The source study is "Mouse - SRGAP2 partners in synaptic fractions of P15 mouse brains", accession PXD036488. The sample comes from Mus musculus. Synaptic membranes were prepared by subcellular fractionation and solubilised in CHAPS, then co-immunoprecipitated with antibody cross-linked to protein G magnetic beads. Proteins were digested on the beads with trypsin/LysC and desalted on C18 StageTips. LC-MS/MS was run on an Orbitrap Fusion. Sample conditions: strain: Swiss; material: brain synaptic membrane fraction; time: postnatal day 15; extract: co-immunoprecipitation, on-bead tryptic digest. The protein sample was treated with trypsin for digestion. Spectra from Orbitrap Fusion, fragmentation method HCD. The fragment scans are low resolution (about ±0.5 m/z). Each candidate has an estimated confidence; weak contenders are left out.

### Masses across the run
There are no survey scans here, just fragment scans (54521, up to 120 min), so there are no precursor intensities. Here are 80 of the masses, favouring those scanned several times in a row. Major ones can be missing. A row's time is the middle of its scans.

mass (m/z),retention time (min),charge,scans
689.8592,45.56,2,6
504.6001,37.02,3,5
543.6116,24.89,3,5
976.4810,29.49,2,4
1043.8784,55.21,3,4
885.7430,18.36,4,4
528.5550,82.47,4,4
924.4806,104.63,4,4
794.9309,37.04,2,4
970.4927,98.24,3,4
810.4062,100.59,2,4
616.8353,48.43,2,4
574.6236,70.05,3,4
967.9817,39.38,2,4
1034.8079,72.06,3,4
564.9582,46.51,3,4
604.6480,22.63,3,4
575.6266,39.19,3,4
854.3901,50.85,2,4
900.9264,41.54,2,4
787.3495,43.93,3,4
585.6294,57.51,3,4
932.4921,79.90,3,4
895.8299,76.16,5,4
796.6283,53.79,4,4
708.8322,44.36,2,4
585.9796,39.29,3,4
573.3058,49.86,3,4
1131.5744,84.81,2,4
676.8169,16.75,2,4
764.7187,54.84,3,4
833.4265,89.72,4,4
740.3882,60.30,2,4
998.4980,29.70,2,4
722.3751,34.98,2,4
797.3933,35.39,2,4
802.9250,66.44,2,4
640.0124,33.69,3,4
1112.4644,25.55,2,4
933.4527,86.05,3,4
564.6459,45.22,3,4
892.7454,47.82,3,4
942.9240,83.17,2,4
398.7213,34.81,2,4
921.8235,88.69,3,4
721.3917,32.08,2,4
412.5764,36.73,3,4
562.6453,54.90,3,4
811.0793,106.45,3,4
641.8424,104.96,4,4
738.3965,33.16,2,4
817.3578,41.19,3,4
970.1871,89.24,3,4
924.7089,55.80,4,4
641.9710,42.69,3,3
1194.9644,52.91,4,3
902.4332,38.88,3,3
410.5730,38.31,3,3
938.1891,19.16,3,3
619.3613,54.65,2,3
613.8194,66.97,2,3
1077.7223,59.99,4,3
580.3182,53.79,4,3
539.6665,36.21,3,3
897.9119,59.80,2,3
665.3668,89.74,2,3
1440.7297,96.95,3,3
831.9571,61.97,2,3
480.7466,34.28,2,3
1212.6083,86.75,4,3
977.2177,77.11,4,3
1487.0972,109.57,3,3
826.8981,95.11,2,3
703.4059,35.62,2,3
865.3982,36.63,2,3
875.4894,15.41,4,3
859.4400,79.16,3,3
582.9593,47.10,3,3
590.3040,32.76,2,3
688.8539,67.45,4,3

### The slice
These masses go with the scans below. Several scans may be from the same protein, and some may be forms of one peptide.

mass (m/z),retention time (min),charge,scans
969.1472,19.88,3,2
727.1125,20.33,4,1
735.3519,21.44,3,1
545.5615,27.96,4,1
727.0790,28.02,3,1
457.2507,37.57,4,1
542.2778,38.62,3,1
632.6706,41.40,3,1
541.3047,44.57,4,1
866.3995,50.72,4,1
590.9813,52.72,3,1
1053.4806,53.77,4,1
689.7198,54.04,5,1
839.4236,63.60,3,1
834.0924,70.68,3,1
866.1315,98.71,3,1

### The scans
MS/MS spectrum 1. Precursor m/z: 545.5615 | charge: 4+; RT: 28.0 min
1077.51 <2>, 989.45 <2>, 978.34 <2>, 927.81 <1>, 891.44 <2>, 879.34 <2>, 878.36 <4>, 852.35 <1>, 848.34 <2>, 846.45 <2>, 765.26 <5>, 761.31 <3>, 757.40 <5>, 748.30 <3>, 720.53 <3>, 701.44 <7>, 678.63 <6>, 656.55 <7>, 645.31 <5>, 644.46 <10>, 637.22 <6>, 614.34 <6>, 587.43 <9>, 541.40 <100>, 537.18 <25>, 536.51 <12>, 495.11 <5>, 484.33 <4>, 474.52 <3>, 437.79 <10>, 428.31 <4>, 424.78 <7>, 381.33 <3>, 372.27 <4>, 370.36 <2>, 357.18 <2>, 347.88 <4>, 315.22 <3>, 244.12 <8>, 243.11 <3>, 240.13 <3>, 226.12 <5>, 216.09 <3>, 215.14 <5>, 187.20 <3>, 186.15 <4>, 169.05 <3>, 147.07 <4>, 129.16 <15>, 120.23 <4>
Rank 1: QQKEIIEHGIELFNKKPK - 90%
Labelled peaks:
147.07,y1
244.12,y2
372.27,y3
614.34,y5
761.31,y6
381.33,y6++
587.43,y10++
720.53,y12++
226.12,y2-H2O
240.13,b2-NH3
644.46,b11-H2O++
357.18,a3
129.16,y1-H2O or b2++
437.79,y11+++ or y7++
541.40,precursor-H2O++++

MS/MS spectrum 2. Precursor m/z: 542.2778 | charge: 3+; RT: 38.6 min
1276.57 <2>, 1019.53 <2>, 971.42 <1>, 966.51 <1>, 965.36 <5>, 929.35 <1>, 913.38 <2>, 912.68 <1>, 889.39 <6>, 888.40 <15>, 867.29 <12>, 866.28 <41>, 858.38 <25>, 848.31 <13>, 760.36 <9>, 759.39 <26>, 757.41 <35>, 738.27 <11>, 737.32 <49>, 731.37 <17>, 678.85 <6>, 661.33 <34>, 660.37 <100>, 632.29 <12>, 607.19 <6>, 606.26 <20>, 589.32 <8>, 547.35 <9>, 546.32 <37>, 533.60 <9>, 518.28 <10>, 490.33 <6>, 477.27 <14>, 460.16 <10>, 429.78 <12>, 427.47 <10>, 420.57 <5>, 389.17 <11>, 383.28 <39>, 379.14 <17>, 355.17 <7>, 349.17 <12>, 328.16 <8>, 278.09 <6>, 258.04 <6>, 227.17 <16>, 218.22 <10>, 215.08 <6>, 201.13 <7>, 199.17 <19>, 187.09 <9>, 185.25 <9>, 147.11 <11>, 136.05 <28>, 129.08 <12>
Rank 1: RLLYNVEMEQMAK - 99%
Labelled peaks:
147.11,y1
218.22,y2
349.17,y3
477.27,y4
606.26,y5
737.32,y6
866.28,y7
965.36,y8
383.28,b3
546.32,b4
660.37,b5
759.39,b6
888.40,b7
1019.53,b8
1276.57,b10
201.13,y2-NH3
460.16,y4-NH3
589.32,y5-NH3
848.31,y7-H2O
355.17,a3
518.28,a4
129.08,a1 or y1-H2O
136.05,immonium Y
547.35,b4 isotope
607.19,y5 isotope
661.33,b5 isotope
738.27,y6 isotope
760.36,b6 isotope
867.29,y7 isotope
889.39,b7 isotope
966.51,y8 isotope

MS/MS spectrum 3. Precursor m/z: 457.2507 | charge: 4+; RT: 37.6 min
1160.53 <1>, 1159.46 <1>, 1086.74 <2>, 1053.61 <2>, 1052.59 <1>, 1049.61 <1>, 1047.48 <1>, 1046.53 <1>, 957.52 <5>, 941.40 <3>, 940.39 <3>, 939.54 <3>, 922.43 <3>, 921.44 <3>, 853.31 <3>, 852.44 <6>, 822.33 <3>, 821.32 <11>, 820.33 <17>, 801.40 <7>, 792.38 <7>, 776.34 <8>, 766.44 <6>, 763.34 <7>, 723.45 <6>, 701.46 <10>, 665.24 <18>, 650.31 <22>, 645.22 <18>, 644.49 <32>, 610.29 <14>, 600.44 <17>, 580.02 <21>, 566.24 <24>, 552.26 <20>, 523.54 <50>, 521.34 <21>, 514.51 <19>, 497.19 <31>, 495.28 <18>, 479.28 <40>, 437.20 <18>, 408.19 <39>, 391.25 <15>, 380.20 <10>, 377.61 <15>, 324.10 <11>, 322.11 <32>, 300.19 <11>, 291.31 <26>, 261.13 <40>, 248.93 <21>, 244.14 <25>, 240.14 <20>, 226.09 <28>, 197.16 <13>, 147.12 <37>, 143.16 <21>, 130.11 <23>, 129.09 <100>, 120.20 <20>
Against scan 1, the neutral mass is about 353.24 Da lighter. Shared peaks include that scan's y1. Moved by the same mass: scan 1's y5 to 261.13 (y2 here), y6 to 408.19 (y3 here).
Rank 1: QQKEIIEHGIELFNK - 99%
Labelled peaks:
147.12,y1
261.13,y2
408.19,y3
521.34,y4
650.31,y5
763.34,y6
820.33,y7
957.52,y8
479.28,y8++
600.44,y10++
129.09,y1-H2O
244.14,y2-NH3
391.25,y3-NH3
939.54,y8-H2O
776.34,y13-H2O++
240.14,b2-NH3
497.19,b4-NH3
610.29,b5-NH3
723.45,b6-NH3
852.44,b7-NH3
580.02,b10-H2O++
644.49,b11-H2O++
120.20,immonium F
821.32,y7 isotope
853.31,b7-NH3 isotope

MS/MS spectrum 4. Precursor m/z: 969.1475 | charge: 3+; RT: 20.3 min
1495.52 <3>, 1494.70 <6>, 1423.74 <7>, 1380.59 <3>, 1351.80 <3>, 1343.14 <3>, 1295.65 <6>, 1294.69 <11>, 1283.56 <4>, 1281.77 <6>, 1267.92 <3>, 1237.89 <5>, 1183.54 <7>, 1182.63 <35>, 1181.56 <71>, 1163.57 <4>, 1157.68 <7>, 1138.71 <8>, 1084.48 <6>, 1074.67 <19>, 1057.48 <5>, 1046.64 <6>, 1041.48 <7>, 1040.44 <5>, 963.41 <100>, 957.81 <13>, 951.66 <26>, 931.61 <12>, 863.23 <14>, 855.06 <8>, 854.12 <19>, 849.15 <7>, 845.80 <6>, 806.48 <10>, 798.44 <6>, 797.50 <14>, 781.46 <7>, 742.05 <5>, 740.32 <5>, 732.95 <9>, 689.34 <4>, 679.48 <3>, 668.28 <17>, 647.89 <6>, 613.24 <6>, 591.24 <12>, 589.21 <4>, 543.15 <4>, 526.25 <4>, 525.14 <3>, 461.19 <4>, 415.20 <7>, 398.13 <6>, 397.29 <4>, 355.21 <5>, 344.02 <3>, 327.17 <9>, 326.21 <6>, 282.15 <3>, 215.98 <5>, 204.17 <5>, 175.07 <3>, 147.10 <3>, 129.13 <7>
Rank 1: QSQAQSKPTTPEKAELPN(deam)GDHAQSGLGK - 85%
Labelled peaks:
147.10,y1
204.17,y2
461.19,y5
589.21,y6
797.50,y8
1084.48,y11
1181.56,y12
591.24,y12++
1294.69,y13
647.89,y13++
1423.74,y14
1494.70,y15
1074.67,y21++
1138.71,y22++
1281.77,y25++
215.98,b2
415.20,b4
1057.48,b10
1283.56,b12
742.05,b14++
806.48,b15++
863.23,b16++
1351.80,b26++
129.13,y1-H2O
1163.57,y12-H2O
326.21,b3-H2O
327.17,b3-NH3
397.29,b4-H2O
398.13,b4-NH3
526.25,b5-NH3
613.24,b6-NH3
740.32,b7-H2O
1040.44,b10-NH3
732.95,b14-H2O++
854.12,b16-H2O++
963.41,precursor-H2O+++
798.44,y8 isotope
1182.63,y12 isotope
1295.65,y13 isotope
1495.52,y15 isotope

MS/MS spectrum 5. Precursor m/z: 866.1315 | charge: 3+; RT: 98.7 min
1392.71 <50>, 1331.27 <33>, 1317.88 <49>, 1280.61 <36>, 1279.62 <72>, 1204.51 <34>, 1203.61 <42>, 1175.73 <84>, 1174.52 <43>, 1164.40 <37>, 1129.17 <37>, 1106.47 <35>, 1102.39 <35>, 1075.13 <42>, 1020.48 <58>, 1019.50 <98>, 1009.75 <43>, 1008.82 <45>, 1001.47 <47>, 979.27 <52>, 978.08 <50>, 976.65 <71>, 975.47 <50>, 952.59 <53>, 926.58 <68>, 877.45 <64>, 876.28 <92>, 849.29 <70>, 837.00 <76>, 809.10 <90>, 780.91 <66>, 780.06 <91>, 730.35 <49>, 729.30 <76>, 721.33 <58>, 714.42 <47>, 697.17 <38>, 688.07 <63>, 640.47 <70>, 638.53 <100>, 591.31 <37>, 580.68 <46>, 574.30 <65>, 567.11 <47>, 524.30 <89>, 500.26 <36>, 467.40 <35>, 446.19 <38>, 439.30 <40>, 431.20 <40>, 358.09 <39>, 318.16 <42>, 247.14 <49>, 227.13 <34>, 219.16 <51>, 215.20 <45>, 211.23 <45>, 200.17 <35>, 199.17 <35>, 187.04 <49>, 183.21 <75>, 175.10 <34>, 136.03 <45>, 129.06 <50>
Rank 1: VFALQPLDHEELELLQFQVTAR - 99%
Labelled peaks:
175.10,y1
446.19,y4
574.30,y5
721.33,y6
849.29,y7
1019.50,y17++
1175.73,y20++
247.14,b2
318.16,b3
431.20,b4
1279.62,b11
640.47,b11++
1392.71,b12
697.17,b12++
219.16,a2
1280.61,b11 isotope

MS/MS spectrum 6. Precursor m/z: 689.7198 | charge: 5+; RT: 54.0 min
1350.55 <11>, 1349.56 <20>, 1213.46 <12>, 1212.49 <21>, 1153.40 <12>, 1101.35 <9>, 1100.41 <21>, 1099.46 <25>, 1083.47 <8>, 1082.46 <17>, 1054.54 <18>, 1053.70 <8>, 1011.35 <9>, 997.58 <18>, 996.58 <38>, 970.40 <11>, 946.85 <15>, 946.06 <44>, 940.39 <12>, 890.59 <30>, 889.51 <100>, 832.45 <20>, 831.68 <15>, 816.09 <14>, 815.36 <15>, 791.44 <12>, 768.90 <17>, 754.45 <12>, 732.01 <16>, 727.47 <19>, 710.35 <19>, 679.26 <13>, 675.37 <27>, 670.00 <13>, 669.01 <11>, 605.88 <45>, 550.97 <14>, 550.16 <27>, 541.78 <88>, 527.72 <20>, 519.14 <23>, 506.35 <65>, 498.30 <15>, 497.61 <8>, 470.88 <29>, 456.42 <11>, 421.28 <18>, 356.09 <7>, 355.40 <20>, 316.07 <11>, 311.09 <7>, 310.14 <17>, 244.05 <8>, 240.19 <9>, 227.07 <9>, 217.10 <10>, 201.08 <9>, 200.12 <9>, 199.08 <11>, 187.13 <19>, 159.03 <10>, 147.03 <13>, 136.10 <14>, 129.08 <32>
Rank 1: KEDAEHMVAAQQDTLDAEIHIETENQGMYK - 99%
Labelled peaks:
147.03,y1
310.14,y2
498.30,y4
970.40,y8
1099.46,y9
1212.49,y10
1349.56,y11
675.37,y11++
732.01,y12++
889.51,y15++
946.06,y16++
996.58,y17++
187.13,b3++
710.35,b6
421.28,b7++
940.39,b8
470.88,b8++
1011.35,b9
506.35,b9++
1082.46,b10
541.78,b10++
605.88,b11++
670.00,b12++
727.47,b13++
129.08,y1-H2O
240.19,b2-H2O
356.09,b3-NH3
136.10,immonium Y
1083.47,b10 isotope
1100.41,y9 isotope
1213.46,y10 isotope
1350.55,y11 isotope

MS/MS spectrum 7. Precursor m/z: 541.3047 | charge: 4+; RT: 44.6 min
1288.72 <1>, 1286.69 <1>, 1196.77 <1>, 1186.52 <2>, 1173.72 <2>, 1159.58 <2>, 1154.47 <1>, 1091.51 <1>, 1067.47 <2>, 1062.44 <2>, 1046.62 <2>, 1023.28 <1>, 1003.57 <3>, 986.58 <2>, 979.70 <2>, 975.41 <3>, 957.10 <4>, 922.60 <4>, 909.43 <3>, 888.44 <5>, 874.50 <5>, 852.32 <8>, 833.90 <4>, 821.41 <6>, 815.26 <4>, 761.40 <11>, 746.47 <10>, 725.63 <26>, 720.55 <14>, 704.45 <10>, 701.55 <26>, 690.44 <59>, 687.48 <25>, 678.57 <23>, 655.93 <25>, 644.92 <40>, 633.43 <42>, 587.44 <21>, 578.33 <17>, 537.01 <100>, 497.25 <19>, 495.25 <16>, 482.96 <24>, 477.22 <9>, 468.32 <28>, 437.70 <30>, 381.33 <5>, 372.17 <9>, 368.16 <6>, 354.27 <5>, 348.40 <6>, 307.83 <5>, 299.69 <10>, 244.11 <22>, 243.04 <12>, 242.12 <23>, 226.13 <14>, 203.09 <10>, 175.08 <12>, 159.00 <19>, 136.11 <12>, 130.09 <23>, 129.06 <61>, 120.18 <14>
Relative to scan 1, this peptide measures about 17.03 Da lighter. The peaks in common include scan 1's y2, y3, y6, y10++ and y12++.
Rank 1: (pyro)-QQKEIIEHGIELFNKKPK - 99%
Labelled peaks:
244.11,y2
372.17,y3
307.83,y5++
761.40,y6
874.50,y7
1003.57,y8
1173.72,y10
587.44,y10++
655.93,y11++
720.55,y12++
833.90,y14++
368.16,b3
497.25,b4
852.32,b7
495.25,b8++
1046.62,b9
1159.58,b10
1288.72,b11
644.92,b11++
701.55,b12++
129.06,y1-H2O
226.13,y2-H2O
354.27,y3-H2O
986.58,y8-NH3
578.33,y10-H2O++
437.70,y11+++ or y7++
537.01,precursor-H2O++++
120.18,immonium F

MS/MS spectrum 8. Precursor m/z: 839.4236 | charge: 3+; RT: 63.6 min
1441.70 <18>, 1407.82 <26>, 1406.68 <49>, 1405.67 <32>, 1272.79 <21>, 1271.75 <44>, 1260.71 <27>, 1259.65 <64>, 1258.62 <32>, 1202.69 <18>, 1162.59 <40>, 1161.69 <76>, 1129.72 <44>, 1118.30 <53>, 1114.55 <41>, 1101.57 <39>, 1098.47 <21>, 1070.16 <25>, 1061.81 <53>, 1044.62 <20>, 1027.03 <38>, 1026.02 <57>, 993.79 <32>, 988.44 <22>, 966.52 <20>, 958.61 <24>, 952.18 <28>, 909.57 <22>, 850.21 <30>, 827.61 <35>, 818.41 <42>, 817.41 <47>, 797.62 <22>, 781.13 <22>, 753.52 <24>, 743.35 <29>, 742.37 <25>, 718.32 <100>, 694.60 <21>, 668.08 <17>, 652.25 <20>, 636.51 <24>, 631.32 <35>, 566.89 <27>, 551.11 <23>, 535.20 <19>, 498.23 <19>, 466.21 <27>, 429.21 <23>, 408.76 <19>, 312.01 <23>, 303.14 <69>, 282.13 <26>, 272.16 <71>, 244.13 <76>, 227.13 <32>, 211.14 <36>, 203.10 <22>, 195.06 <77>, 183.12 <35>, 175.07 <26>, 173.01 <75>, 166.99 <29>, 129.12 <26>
Rank 1: GHSLAGEEFM(ox)GLGLGNLVSGGVDKR - 99%
Labelled peaks:
175.07,y1
303.14,y2
631.32,y6
718.32,y7
817.41,y8
1044.62,y10
1101.57,y11
1271.75,y13
636.51,y13++
1441.70,y15
1026.02,y20++
1061.81,y21++
1118.30,y22++
1161.69,y23++
195.06,b2
282.13,b3
466.21,b5
652.25,b7
566.89,b11++
850.21,b17++
988.44,y19-H2O++
1098.47,b23-H2O++
166.99,a2
1272.79,y13 isotope

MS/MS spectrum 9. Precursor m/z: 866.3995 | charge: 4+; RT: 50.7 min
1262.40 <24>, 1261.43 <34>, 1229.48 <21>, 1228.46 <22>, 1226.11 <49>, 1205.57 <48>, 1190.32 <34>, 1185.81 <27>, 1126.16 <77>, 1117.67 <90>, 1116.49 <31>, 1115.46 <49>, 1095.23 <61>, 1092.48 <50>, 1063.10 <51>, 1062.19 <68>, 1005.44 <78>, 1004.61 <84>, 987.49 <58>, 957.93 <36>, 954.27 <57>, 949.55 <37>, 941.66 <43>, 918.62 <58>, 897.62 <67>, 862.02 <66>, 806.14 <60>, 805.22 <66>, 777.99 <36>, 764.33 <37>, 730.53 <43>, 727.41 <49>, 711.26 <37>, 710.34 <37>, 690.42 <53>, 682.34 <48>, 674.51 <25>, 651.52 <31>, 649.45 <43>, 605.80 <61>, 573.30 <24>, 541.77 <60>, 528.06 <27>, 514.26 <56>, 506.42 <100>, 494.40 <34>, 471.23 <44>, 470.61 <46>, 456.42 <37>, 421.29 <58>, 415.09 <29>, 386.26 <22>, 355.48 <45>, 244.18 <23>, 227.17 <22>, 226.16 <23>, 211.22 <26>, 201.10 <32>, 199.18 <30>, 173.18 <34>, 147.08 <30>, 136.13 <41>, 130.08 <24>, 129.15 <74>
Rank 1: KEDAEHMVAAQQDTLDAEIHIETENQGM(ox)YK at M+2 - 75%; else KEDAEHMVAAQQDTLDAEIHIETEN(deam)QGM(ox)YK at M+1 - 15%; else KEDAEHMVAAQQDTLDAEIHIETENQ(deam)GM(ox)YK at M+1 - 5%
Labelled peaks under the best match:
147.08,y1
514.26,y4
1115.46,y9
1228.46,y10
897.62,y15++
954.27,y16++
1004.61,y17++
1062.19,y18++
1126.16,y19++
1190.32,y20++
1261.43,y22++
573.30,b5
710.34,b6
421.29,b7++
506.42,b9++
541.77,b10++
605.80,b11++
727.41,b13++
777.99,b14++
129.15,y1-H2O
136.13,immonium Y
1116.49,y9 isotope
1229.48,y10 isotope

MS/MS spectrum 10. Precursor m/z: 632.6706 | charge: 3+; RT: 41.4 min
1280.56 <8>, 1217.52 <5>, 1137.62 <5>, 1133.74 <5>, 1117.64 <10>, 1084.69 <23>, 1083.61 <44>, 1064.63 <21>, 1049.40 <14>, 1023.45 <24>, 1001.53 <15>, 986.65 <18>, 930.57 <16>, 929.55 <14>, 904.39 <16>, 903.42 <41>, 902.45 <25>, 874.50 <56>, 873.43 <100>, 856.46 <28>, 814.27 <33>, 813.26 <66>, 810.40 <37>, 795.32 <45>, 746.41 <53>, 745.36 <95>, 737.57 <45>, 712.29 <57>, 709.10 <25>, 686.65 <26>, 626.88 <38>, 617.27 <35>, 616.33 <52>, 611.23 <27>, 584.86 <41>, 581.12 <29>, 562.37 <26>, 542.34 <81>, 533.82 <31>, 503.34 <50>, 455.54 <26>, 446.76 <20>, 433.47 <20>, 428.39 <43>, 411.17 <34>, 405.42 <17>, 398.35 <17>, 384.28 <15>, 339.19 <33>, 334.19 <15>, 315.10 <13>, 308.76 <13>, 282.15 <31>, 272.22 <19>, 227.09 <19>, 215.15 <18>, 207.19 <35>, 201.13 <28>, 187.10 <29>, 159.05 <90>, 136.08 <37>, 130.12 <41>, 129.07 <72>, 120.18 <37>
Rank 1: SGHELGMTPLQELSLRK - 99%
Labelled peaks:
503.34,y4
616.33,y5
308.76,y5++
745.36,y6
873.43,y7
986.65,y8
1083.61,y9
542.34,y9++
686.65,y12++
584.86,y15+++
282.15,b3
411.17,b4
581.12,b6
712.29,b7
813.26,b8
455.54,b9++
1023.45,b10
1280.56,b12
129.07,y1-H2O
856.46,y7-NH3
446.76,b9-H2O++
398.35,b8-H2O++ or y3-H2O
626.88,precursor-H2O+++
746.41,y6 isotope
814.27,b8 isotope
874.50,y7 isotope
1084.69,y9 isotope

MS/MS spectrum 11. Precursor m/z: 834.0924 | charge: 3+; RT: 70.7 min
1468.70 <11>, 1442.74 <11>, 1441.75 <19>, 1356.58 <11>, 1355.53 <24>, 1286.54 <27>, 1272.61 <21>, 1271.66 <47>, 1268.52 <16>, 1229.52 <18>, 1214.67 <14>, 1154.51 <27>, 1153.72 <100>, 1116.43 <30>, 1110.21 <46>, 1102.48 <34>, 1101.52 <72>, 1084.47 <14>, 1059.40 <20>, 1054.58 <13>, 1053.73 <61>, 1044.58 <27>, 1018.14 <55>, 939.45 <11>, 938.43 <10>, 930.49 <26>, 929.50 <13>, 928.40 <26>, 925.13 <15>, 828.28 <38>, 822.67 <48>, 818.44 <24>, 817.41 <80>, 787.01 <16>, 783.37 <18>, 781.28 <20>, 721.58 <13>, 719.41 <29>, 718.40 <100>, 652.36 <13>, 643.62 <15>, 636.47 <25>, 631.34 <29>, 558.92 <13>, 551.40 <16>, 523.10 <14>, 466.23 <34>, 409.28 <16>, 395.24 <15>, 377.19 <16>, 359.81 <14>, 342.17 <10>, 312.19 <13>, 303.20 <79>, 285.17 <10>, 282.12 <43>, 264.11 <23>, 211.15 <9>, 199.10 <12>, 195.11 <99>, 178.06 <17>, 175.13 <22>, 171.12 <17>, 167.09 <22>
Against scan 8, the neutral mass is about 15.99 Da lighter. Recurring here: scan 8's y6, y7, y8, y10, y11, y13, y13++ and y15. Moved by the same mass, divided by the ion's charge: scan 8's b11++ to 558.92, y20++ to 1018.14, y21++ to 1053.73, y22++ to 1110.21, y23++ to 1153.72.
Rank 1: GHSLAGEEFMGLGLGNLVSGGVDKR - 99%
Labelled peaks:
175.13,y1
303.20,y2
631.34,y6
718.40,y7
359.81,y7++
817.41,y8
409.28,y8++
930.49,y9
1044.58,y10
1101.52,y11
551.40,y11++
1214.67,y12
1271.66,y13
636.47,y13++
1441.75,y15
721.58,y15++
787.01,y16++
925.13,y18++
1018.14,y20++
1053.73,y21++
1110.21,y22++
1153.72,y23++
195.11,b2
282.12,b3
395.24,b4
466.23,b5
652.36,b7
781.28,b8
928.40,b9
1059.40,b10
1116.43,b11
558.92,b11++
1229.52,b12
1286.54,b13
285.17,y2-H2O
264.11,b3-H2O
377.19,b4-H2O
1268.52,b13-H2O
167.09,a2
523.10,b6 or y10++
828.28,precursor-H2O+++
719.41,y7 isotope
818.44,y8 isotope
929.50,b9 isotope
1102.48,y11 isotope
1272.61,y13 isotope
1442.74,y15 isotope

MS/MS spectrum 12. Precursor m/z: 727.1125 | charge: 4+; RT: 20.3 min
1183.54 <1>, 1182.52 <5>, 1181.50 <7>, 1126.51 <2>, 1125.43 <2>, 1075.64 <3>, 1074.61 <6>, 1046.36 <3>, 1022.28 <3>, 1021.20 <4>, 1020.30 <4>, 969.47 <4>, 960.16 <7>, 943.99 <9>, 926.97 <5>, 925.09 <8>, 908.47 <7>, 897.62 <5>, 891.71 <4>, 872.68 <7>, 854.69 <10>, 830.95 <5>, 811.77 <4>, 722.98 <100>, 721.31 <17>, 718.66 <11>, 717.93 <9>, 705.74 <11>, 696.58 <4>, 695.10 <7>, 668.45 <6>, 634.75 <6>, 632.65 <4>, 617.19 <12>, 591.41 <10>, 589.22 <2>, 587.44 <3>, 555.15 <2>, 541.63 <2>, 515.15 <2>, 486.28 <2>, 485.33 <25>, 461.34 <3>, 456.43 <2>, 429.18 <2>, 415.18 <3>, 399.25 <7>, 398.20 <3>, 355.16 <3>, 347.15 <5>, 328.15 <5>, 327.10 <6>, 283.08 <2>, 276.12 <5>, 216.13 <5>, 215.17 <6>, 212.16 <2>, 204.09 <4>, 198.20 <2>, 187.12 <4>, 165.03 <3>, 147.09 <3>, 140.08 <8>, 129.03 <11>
The same neutral mass as scan 4, in a different charge state and at about the same time. Shared peaks include that scan's b4, y1, y2, y5, y6, y12, y12++ and y21++.
Rank 1: QSQAQSKPTTPEKAELPN(deam)GDHAQSGLGK - 98%
Labelled peaks:
147.09,y1
204.09,y2
461.34,y5
589.22,y6
399.25,y8++
969.47,y10
485.33,y10++
1181.50,y12
591.41,y12++
925.09,y18++
617.19,y18+++
1074.61,y21++
415.18,b4
129.03,y1-H2O
187.12,y2-NH3
327.10,b3-NH3
398.20,b4-NH3
722.98,precursor-H2O++++
1182.52,y12 isotope

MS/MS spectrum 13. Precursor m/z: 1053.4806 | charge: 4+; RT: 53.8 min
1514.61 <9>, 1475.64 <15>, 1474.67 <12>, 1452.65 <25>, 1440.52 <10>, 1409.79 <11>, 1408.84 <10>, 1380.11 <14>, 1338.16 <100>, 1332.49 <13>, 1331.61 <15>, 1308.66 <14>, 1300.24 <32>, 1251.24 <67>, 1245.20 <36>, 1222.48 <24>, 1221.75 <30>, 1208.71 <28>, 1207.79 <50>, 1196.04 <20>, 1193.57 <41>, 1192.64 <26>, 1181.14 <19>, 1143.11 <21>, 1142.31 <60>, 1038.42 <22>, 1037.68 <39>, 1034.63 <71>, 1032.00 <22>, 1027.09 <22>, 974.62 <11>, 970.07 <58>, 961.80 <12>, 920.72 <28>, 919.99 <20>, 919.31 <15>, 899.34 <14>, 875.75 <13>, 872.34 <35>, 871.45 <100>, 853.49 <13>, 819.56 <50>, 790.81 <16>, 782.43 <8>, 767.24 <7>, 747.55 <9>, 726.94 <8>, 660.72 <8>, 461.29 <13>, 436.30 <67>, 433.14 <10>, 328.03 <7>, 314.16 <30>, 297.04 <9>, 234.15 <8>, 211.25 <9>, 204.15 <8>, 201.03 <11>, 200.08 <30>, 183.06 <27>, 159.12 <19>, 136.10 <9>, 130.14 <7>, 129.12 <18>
Rank 1: AQNFSSGSREPFSGPTFMSQETSLGSSQYEDPRGAQSAGK - 99%
Labelled peaks:
204.15,y2
871.45,y9
436.30,y9++
747.55,y14++
790.81,y15++
819.56,y16++
970.07,y19++
1034.63,y20++
1142.31,y22++
1207.79,y23++
1331.61,y25++
1380.11,y26++
920.72,y26+++
1408.84,y27++
1251.24,y36+++
1300.24,y37+++
1338.16,y38+++
200.08,b2
314.16,b3
461.29,b4
1308.66,b12
1452.65,b14
899.34,b17++
129.12,y1-H2O
853.49,y9-H2O
1475.64,y14-H2O
183.06,b2-NH3
297.04,b3-NH3
433.14,a4
136.10,immonium Y
872.34,y9 isotope

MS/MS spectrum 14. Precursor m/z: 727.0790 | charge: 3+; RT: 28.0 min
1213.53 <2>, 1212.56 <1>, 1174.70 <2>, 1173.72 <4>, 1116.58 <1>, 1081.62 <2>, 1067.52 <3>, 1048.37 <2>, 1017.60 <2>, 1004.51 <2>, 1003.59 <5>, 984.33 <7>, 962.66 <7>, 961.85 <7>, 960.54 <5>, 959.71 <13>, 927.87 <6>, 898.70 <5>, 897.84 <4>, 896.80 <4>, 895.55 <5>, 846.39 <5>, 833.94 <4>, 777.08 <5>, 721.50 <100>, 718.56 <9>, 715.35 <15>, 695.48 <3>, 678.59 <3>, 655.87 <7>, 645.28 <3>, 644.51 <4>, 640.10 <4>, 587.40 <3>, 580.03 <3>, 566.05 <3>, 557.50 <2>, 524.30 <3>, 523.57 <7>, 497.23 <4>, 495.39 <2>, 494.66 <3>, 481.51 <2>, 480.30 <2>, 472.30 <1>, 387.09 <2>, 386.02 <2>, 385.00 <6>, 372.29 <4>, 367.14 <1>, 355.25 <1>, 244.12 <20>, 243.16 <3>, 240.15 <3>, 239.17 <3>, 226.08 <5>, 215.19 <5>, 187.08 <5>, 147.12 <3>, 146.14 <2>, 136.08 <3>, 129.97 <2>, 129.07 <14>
The same neutral mass as scan 1, at another charge and at about the same time. The peaks in common include that scan's y1, y2, y3 and y10++.
Rank 1: QQKEIIEHGIELFNKKPK - 99%
Labelled peaks:
147.12,y1
244.12,y2
372.29,y3
1003.59,y8
1116.58,y9
1173.72,y10
587.40,y10++
655.87,y11++
777.08,y13++
239.17,b2-H2O
497.23,b4-NH3
959.71,b16-H2O++
129.07,y1-H2O or b2++
721.50,precursor-H2O+++
1004.51,y8 isotope
1174.70,y10 isotope

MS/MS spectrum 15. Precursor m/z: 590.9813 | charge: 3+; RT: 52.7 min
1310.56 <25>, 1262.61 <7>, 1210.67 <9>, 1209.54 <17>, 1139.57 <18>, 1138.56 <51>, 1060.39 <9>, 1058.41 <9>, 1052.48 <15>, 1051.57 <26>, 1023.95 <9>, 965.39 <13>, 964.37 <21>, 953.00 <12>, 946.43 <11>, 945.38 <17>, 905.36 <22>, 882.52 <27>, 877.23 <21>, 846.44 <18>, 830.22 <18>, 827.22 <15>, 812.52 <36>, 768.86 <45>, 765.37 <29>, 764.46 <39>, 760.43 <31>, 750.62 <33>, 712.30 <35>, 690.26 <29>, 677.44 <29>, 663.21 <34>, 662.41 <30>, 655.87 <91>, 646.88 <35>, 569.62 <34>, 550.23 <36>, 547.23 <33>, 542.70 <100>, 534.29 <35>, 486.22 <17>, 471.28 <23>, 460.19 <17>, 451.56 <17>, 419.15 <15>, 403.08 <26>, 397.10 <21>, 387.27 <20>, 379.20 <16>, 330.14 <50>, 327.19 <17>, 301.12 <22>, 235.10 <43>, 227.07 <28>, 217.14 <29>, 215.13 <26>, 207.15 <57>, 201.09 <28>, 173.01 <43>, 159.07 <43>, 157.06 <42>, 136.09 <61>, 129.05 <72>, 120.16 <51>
Rank 1: FSLLTASSSITEMKQK - 99%
Labelled peaks:
534.29,y4
663.21,y5
764.46,y6
964.37,y8
1051.57,y9
1138.56,y10
569.62,y10++
1209.54,y11
1310.56,y12
655.87,y12++
712.30,y13++
768.86,y14++
812.52,y15++
235.10,b2
129.05,y1-H2O
217.14,b2-H2O
330.14,b3-H2O
207.15,a2
120.16,immonium F
965.39,y8 isotope
1052.48,y9 isotope
1139.57,y10 isotope
1210.67,y11 isotope

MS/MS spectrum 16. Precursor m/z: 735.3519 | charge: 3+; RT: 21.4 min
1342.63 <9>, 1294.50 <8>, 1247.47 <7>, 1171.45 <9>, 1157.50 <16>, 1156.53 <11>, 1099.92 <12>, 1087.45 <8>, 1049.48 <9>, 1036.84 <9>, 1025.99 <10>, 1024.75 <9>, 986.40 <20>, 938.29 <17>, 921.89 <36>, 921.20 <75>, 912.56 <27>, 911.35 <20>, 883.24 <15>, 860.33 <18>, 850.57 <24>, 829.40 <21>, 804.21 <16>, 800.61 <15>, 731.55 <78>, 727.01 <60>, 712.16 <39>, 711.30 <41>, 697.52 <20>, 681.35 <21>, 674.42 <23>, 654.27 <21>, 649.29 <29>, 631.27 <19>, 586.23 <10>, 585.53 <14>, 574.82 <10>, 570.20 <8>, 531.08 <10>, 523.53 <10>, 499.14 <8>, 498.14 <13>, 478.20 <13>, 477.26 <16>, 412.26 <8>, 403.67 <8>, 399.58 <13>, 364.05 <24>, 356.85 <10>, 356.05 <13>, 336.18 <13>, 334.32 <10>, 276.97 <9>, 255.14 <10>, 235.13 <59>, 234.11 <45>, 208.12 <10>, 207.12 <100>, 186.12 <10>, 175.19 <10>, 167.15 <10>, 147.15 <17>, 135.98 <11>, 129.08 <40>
Rank 1: SFEPSGKESVGSTLSPHQDSK - 99%
Labelled peaks:
147.15,y1
234.11,y2
175.19,y3++
477.26,y4
711.30,y6
911.35,y8
1156.53,y11
1342.63,y13
800.61,y15++
829.40,y16++
921.20,y18++
235.13,b2
364.05,b3
986.40,b19++
129.08,y1-H2O
1087.45,b11-H2O
207.12,a2
336.18,a3

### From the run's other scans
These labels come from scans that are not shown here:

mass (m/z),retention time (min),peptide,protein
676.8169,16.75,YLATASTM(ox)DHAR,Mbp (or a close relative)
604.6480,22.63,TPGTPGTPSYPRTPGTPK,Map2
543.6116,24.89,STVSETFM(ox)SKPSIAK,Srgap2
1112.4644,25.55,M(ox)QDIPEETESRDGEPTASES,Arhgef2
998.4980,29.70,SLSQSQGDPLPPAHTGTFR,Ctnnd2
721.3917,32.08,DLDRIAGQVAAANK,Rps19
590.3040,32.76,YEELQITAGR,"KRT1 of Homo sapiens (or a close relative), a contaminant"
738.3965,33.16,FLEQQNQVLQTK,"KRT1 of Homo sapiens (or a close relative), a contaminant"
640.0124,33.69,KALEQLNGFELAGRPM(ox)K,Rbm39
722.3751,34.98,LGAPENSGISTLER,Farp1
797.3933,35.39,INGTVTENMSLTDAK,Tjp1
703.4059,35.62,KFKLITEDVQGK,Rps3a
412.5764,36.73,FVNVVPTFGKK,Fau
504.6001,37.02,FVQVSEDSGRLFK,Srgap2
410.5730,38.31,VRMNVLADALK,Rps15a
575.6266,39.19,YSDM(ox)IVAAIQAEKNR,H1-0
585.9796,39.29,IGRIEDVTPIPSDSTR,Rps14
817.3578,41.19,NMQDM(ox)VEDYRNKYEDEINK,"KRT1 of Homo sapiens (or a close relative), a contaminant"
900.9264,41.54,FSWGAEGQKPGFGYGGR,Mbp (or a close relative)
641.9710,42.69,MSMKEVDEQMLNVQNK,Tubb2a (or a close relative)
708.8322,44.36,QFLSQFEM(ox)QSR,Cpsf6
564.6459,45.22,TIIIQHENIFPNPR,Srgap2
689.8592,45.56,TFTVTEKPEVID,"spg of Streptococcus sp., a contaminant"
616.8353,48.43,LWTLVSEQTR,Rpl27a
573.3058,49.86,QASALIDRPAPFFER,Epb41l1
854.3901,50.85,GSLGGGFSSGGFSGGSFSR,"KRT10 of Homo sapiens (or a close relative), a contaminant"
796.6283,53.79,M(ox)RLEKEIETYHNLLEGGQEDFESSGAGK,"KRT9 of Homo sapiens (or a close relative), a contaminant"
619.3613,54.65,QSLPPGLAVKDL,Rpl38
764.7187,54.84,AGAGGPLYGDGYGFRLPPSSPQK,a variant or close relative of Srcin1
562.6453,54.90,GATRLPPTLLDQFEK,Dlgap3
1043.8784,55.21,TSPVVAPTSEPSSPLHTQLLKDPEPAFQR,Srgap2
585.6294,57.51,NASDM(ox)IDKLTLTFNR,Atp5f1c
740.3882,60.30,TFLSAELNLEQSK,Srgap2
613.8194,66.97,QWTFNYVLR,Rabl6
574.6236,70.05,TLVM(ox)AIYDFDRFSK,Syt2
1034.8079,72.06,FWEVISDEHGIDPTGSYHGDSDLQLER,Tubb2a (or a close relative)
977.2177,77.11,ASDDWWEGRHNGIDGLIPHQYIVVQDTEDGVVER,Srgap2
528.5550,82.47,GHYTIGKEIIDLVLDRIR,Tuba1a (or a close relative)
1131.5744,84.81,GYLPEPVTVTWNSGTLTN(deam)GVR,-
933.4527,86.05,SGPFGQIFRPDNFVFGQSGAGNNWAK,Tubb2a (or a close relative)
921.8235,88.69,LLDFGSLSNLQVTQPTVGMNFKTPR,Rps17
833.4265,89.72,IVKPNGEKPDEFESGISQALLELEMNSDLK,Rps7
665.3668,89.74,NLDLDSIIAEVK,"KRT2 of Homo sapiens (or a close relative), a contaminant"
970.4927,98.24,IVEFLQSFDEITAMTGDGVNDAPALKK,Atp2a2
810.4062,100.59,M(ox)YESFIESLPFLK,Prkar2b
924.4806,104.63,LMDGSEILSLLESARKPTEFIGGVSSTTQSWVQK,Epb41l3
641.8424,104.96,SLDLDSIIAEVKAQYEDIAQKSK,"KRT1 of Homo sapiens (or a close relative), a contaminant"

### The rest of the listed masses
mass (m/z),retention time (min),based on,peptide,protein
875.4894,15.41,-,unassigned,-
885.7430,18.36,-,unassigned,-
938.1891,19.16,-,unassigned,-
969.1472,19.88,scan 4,QSQAQSKPTTPEKAELPN(deam)GDHAQSGLGK,Arfgef2
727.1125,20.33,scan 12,QSQAQSKPTTPEKAELPN(deam)GDHAQSGLGK,Arfgef2
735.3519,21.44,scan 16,SFEPSGKESVGSTLSPHQDSK,Dido1
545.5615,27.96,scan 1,QQKEIIEHGIELFNKKPK,Arfgef2
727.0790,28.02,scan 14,QQKEIIEHGIELFNKKPK,Arfgef2
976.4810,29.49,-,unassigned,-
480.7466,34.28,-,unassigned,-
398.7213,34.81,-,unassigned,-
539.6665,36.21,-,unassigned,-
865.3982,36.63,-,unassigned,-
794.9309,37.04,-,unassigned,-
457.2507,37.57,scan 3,QQKEIIEHGIELFNK,Arfgef2
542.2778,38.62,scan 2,RLLYNVEMEQMAK,Arfgef2
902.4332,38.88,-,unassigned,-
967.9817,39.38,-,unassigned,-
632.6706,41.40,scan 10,SGHELGMTPLQELSLRK,Arfgef2
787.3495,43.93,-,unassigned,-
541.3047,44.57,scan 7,(pyro)-QQKEIIEHGIELFNKKPK,Arfgef2
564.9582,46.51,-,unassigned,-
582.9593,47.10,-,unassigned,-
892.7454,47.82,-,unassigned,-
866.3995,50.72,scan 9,KEDAEHMVAAQQDTLDAEIHIETENQGM(ox)YK at M+2 (uncertain),Arfgef2
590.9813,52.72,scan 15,FSLLTASSSITEMKQK,Arfgef2
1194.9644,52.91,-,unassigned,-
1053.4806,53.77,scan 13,AQNFSSGSREPFSGPTFMSQETSLGSSQYEDPRGAQSAGK,Dido1
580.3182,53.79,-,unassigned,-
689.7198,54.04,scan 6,KEDAEHMVAAQQDTLDAEIHIETENQGMYK,Arfgef2
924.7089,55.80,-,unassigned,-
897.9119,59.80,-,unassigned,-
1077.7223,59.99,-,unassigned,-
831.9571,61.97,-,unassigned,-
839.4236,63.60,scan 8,GHSLAGEEFM(ox)GLGLGNLVSGGVDKR,Arfgef2
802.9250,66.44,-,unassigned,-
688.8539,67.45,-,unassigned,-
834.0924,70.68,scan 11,GHSLAGEEFMGLGLGNLVSGGVDKR,Arfgef2
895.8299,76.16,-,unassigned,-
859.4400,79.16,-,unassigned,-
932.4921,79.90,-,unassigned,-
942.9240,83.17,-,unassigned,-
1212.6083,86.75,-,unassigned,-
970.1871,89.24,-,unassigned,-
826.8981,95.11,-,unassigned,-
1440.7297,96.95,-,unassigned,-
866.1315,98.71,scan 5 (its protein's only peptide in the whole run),VFALQPLDHEELELLQFQVTAR,Pcdha2 (rests on one peptide)
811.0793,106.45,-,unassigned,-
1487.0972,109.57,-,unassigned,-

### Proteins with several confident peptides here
- Scans 1, 2, 3, 4, 6, 7, 8, 9, 10, 11, 12, 14 and 15: 8 peptides of Brefeldin A-inhibited guanine nucleotide-exchange protein 2 (Arfgef2, A2A5R2). These scans cover residues 235-262, 552-568, 649-666, 860-872, 958-973, 1034-1058 and 1582-1611 of its 1792 residues.
- Scans 13 and 16: 2 peptides of Death-inducer obliterator 1 (Dido1, Q8C9B9). These scans cover residues 1322-1342 and 1684-1723 of its 2256 residues.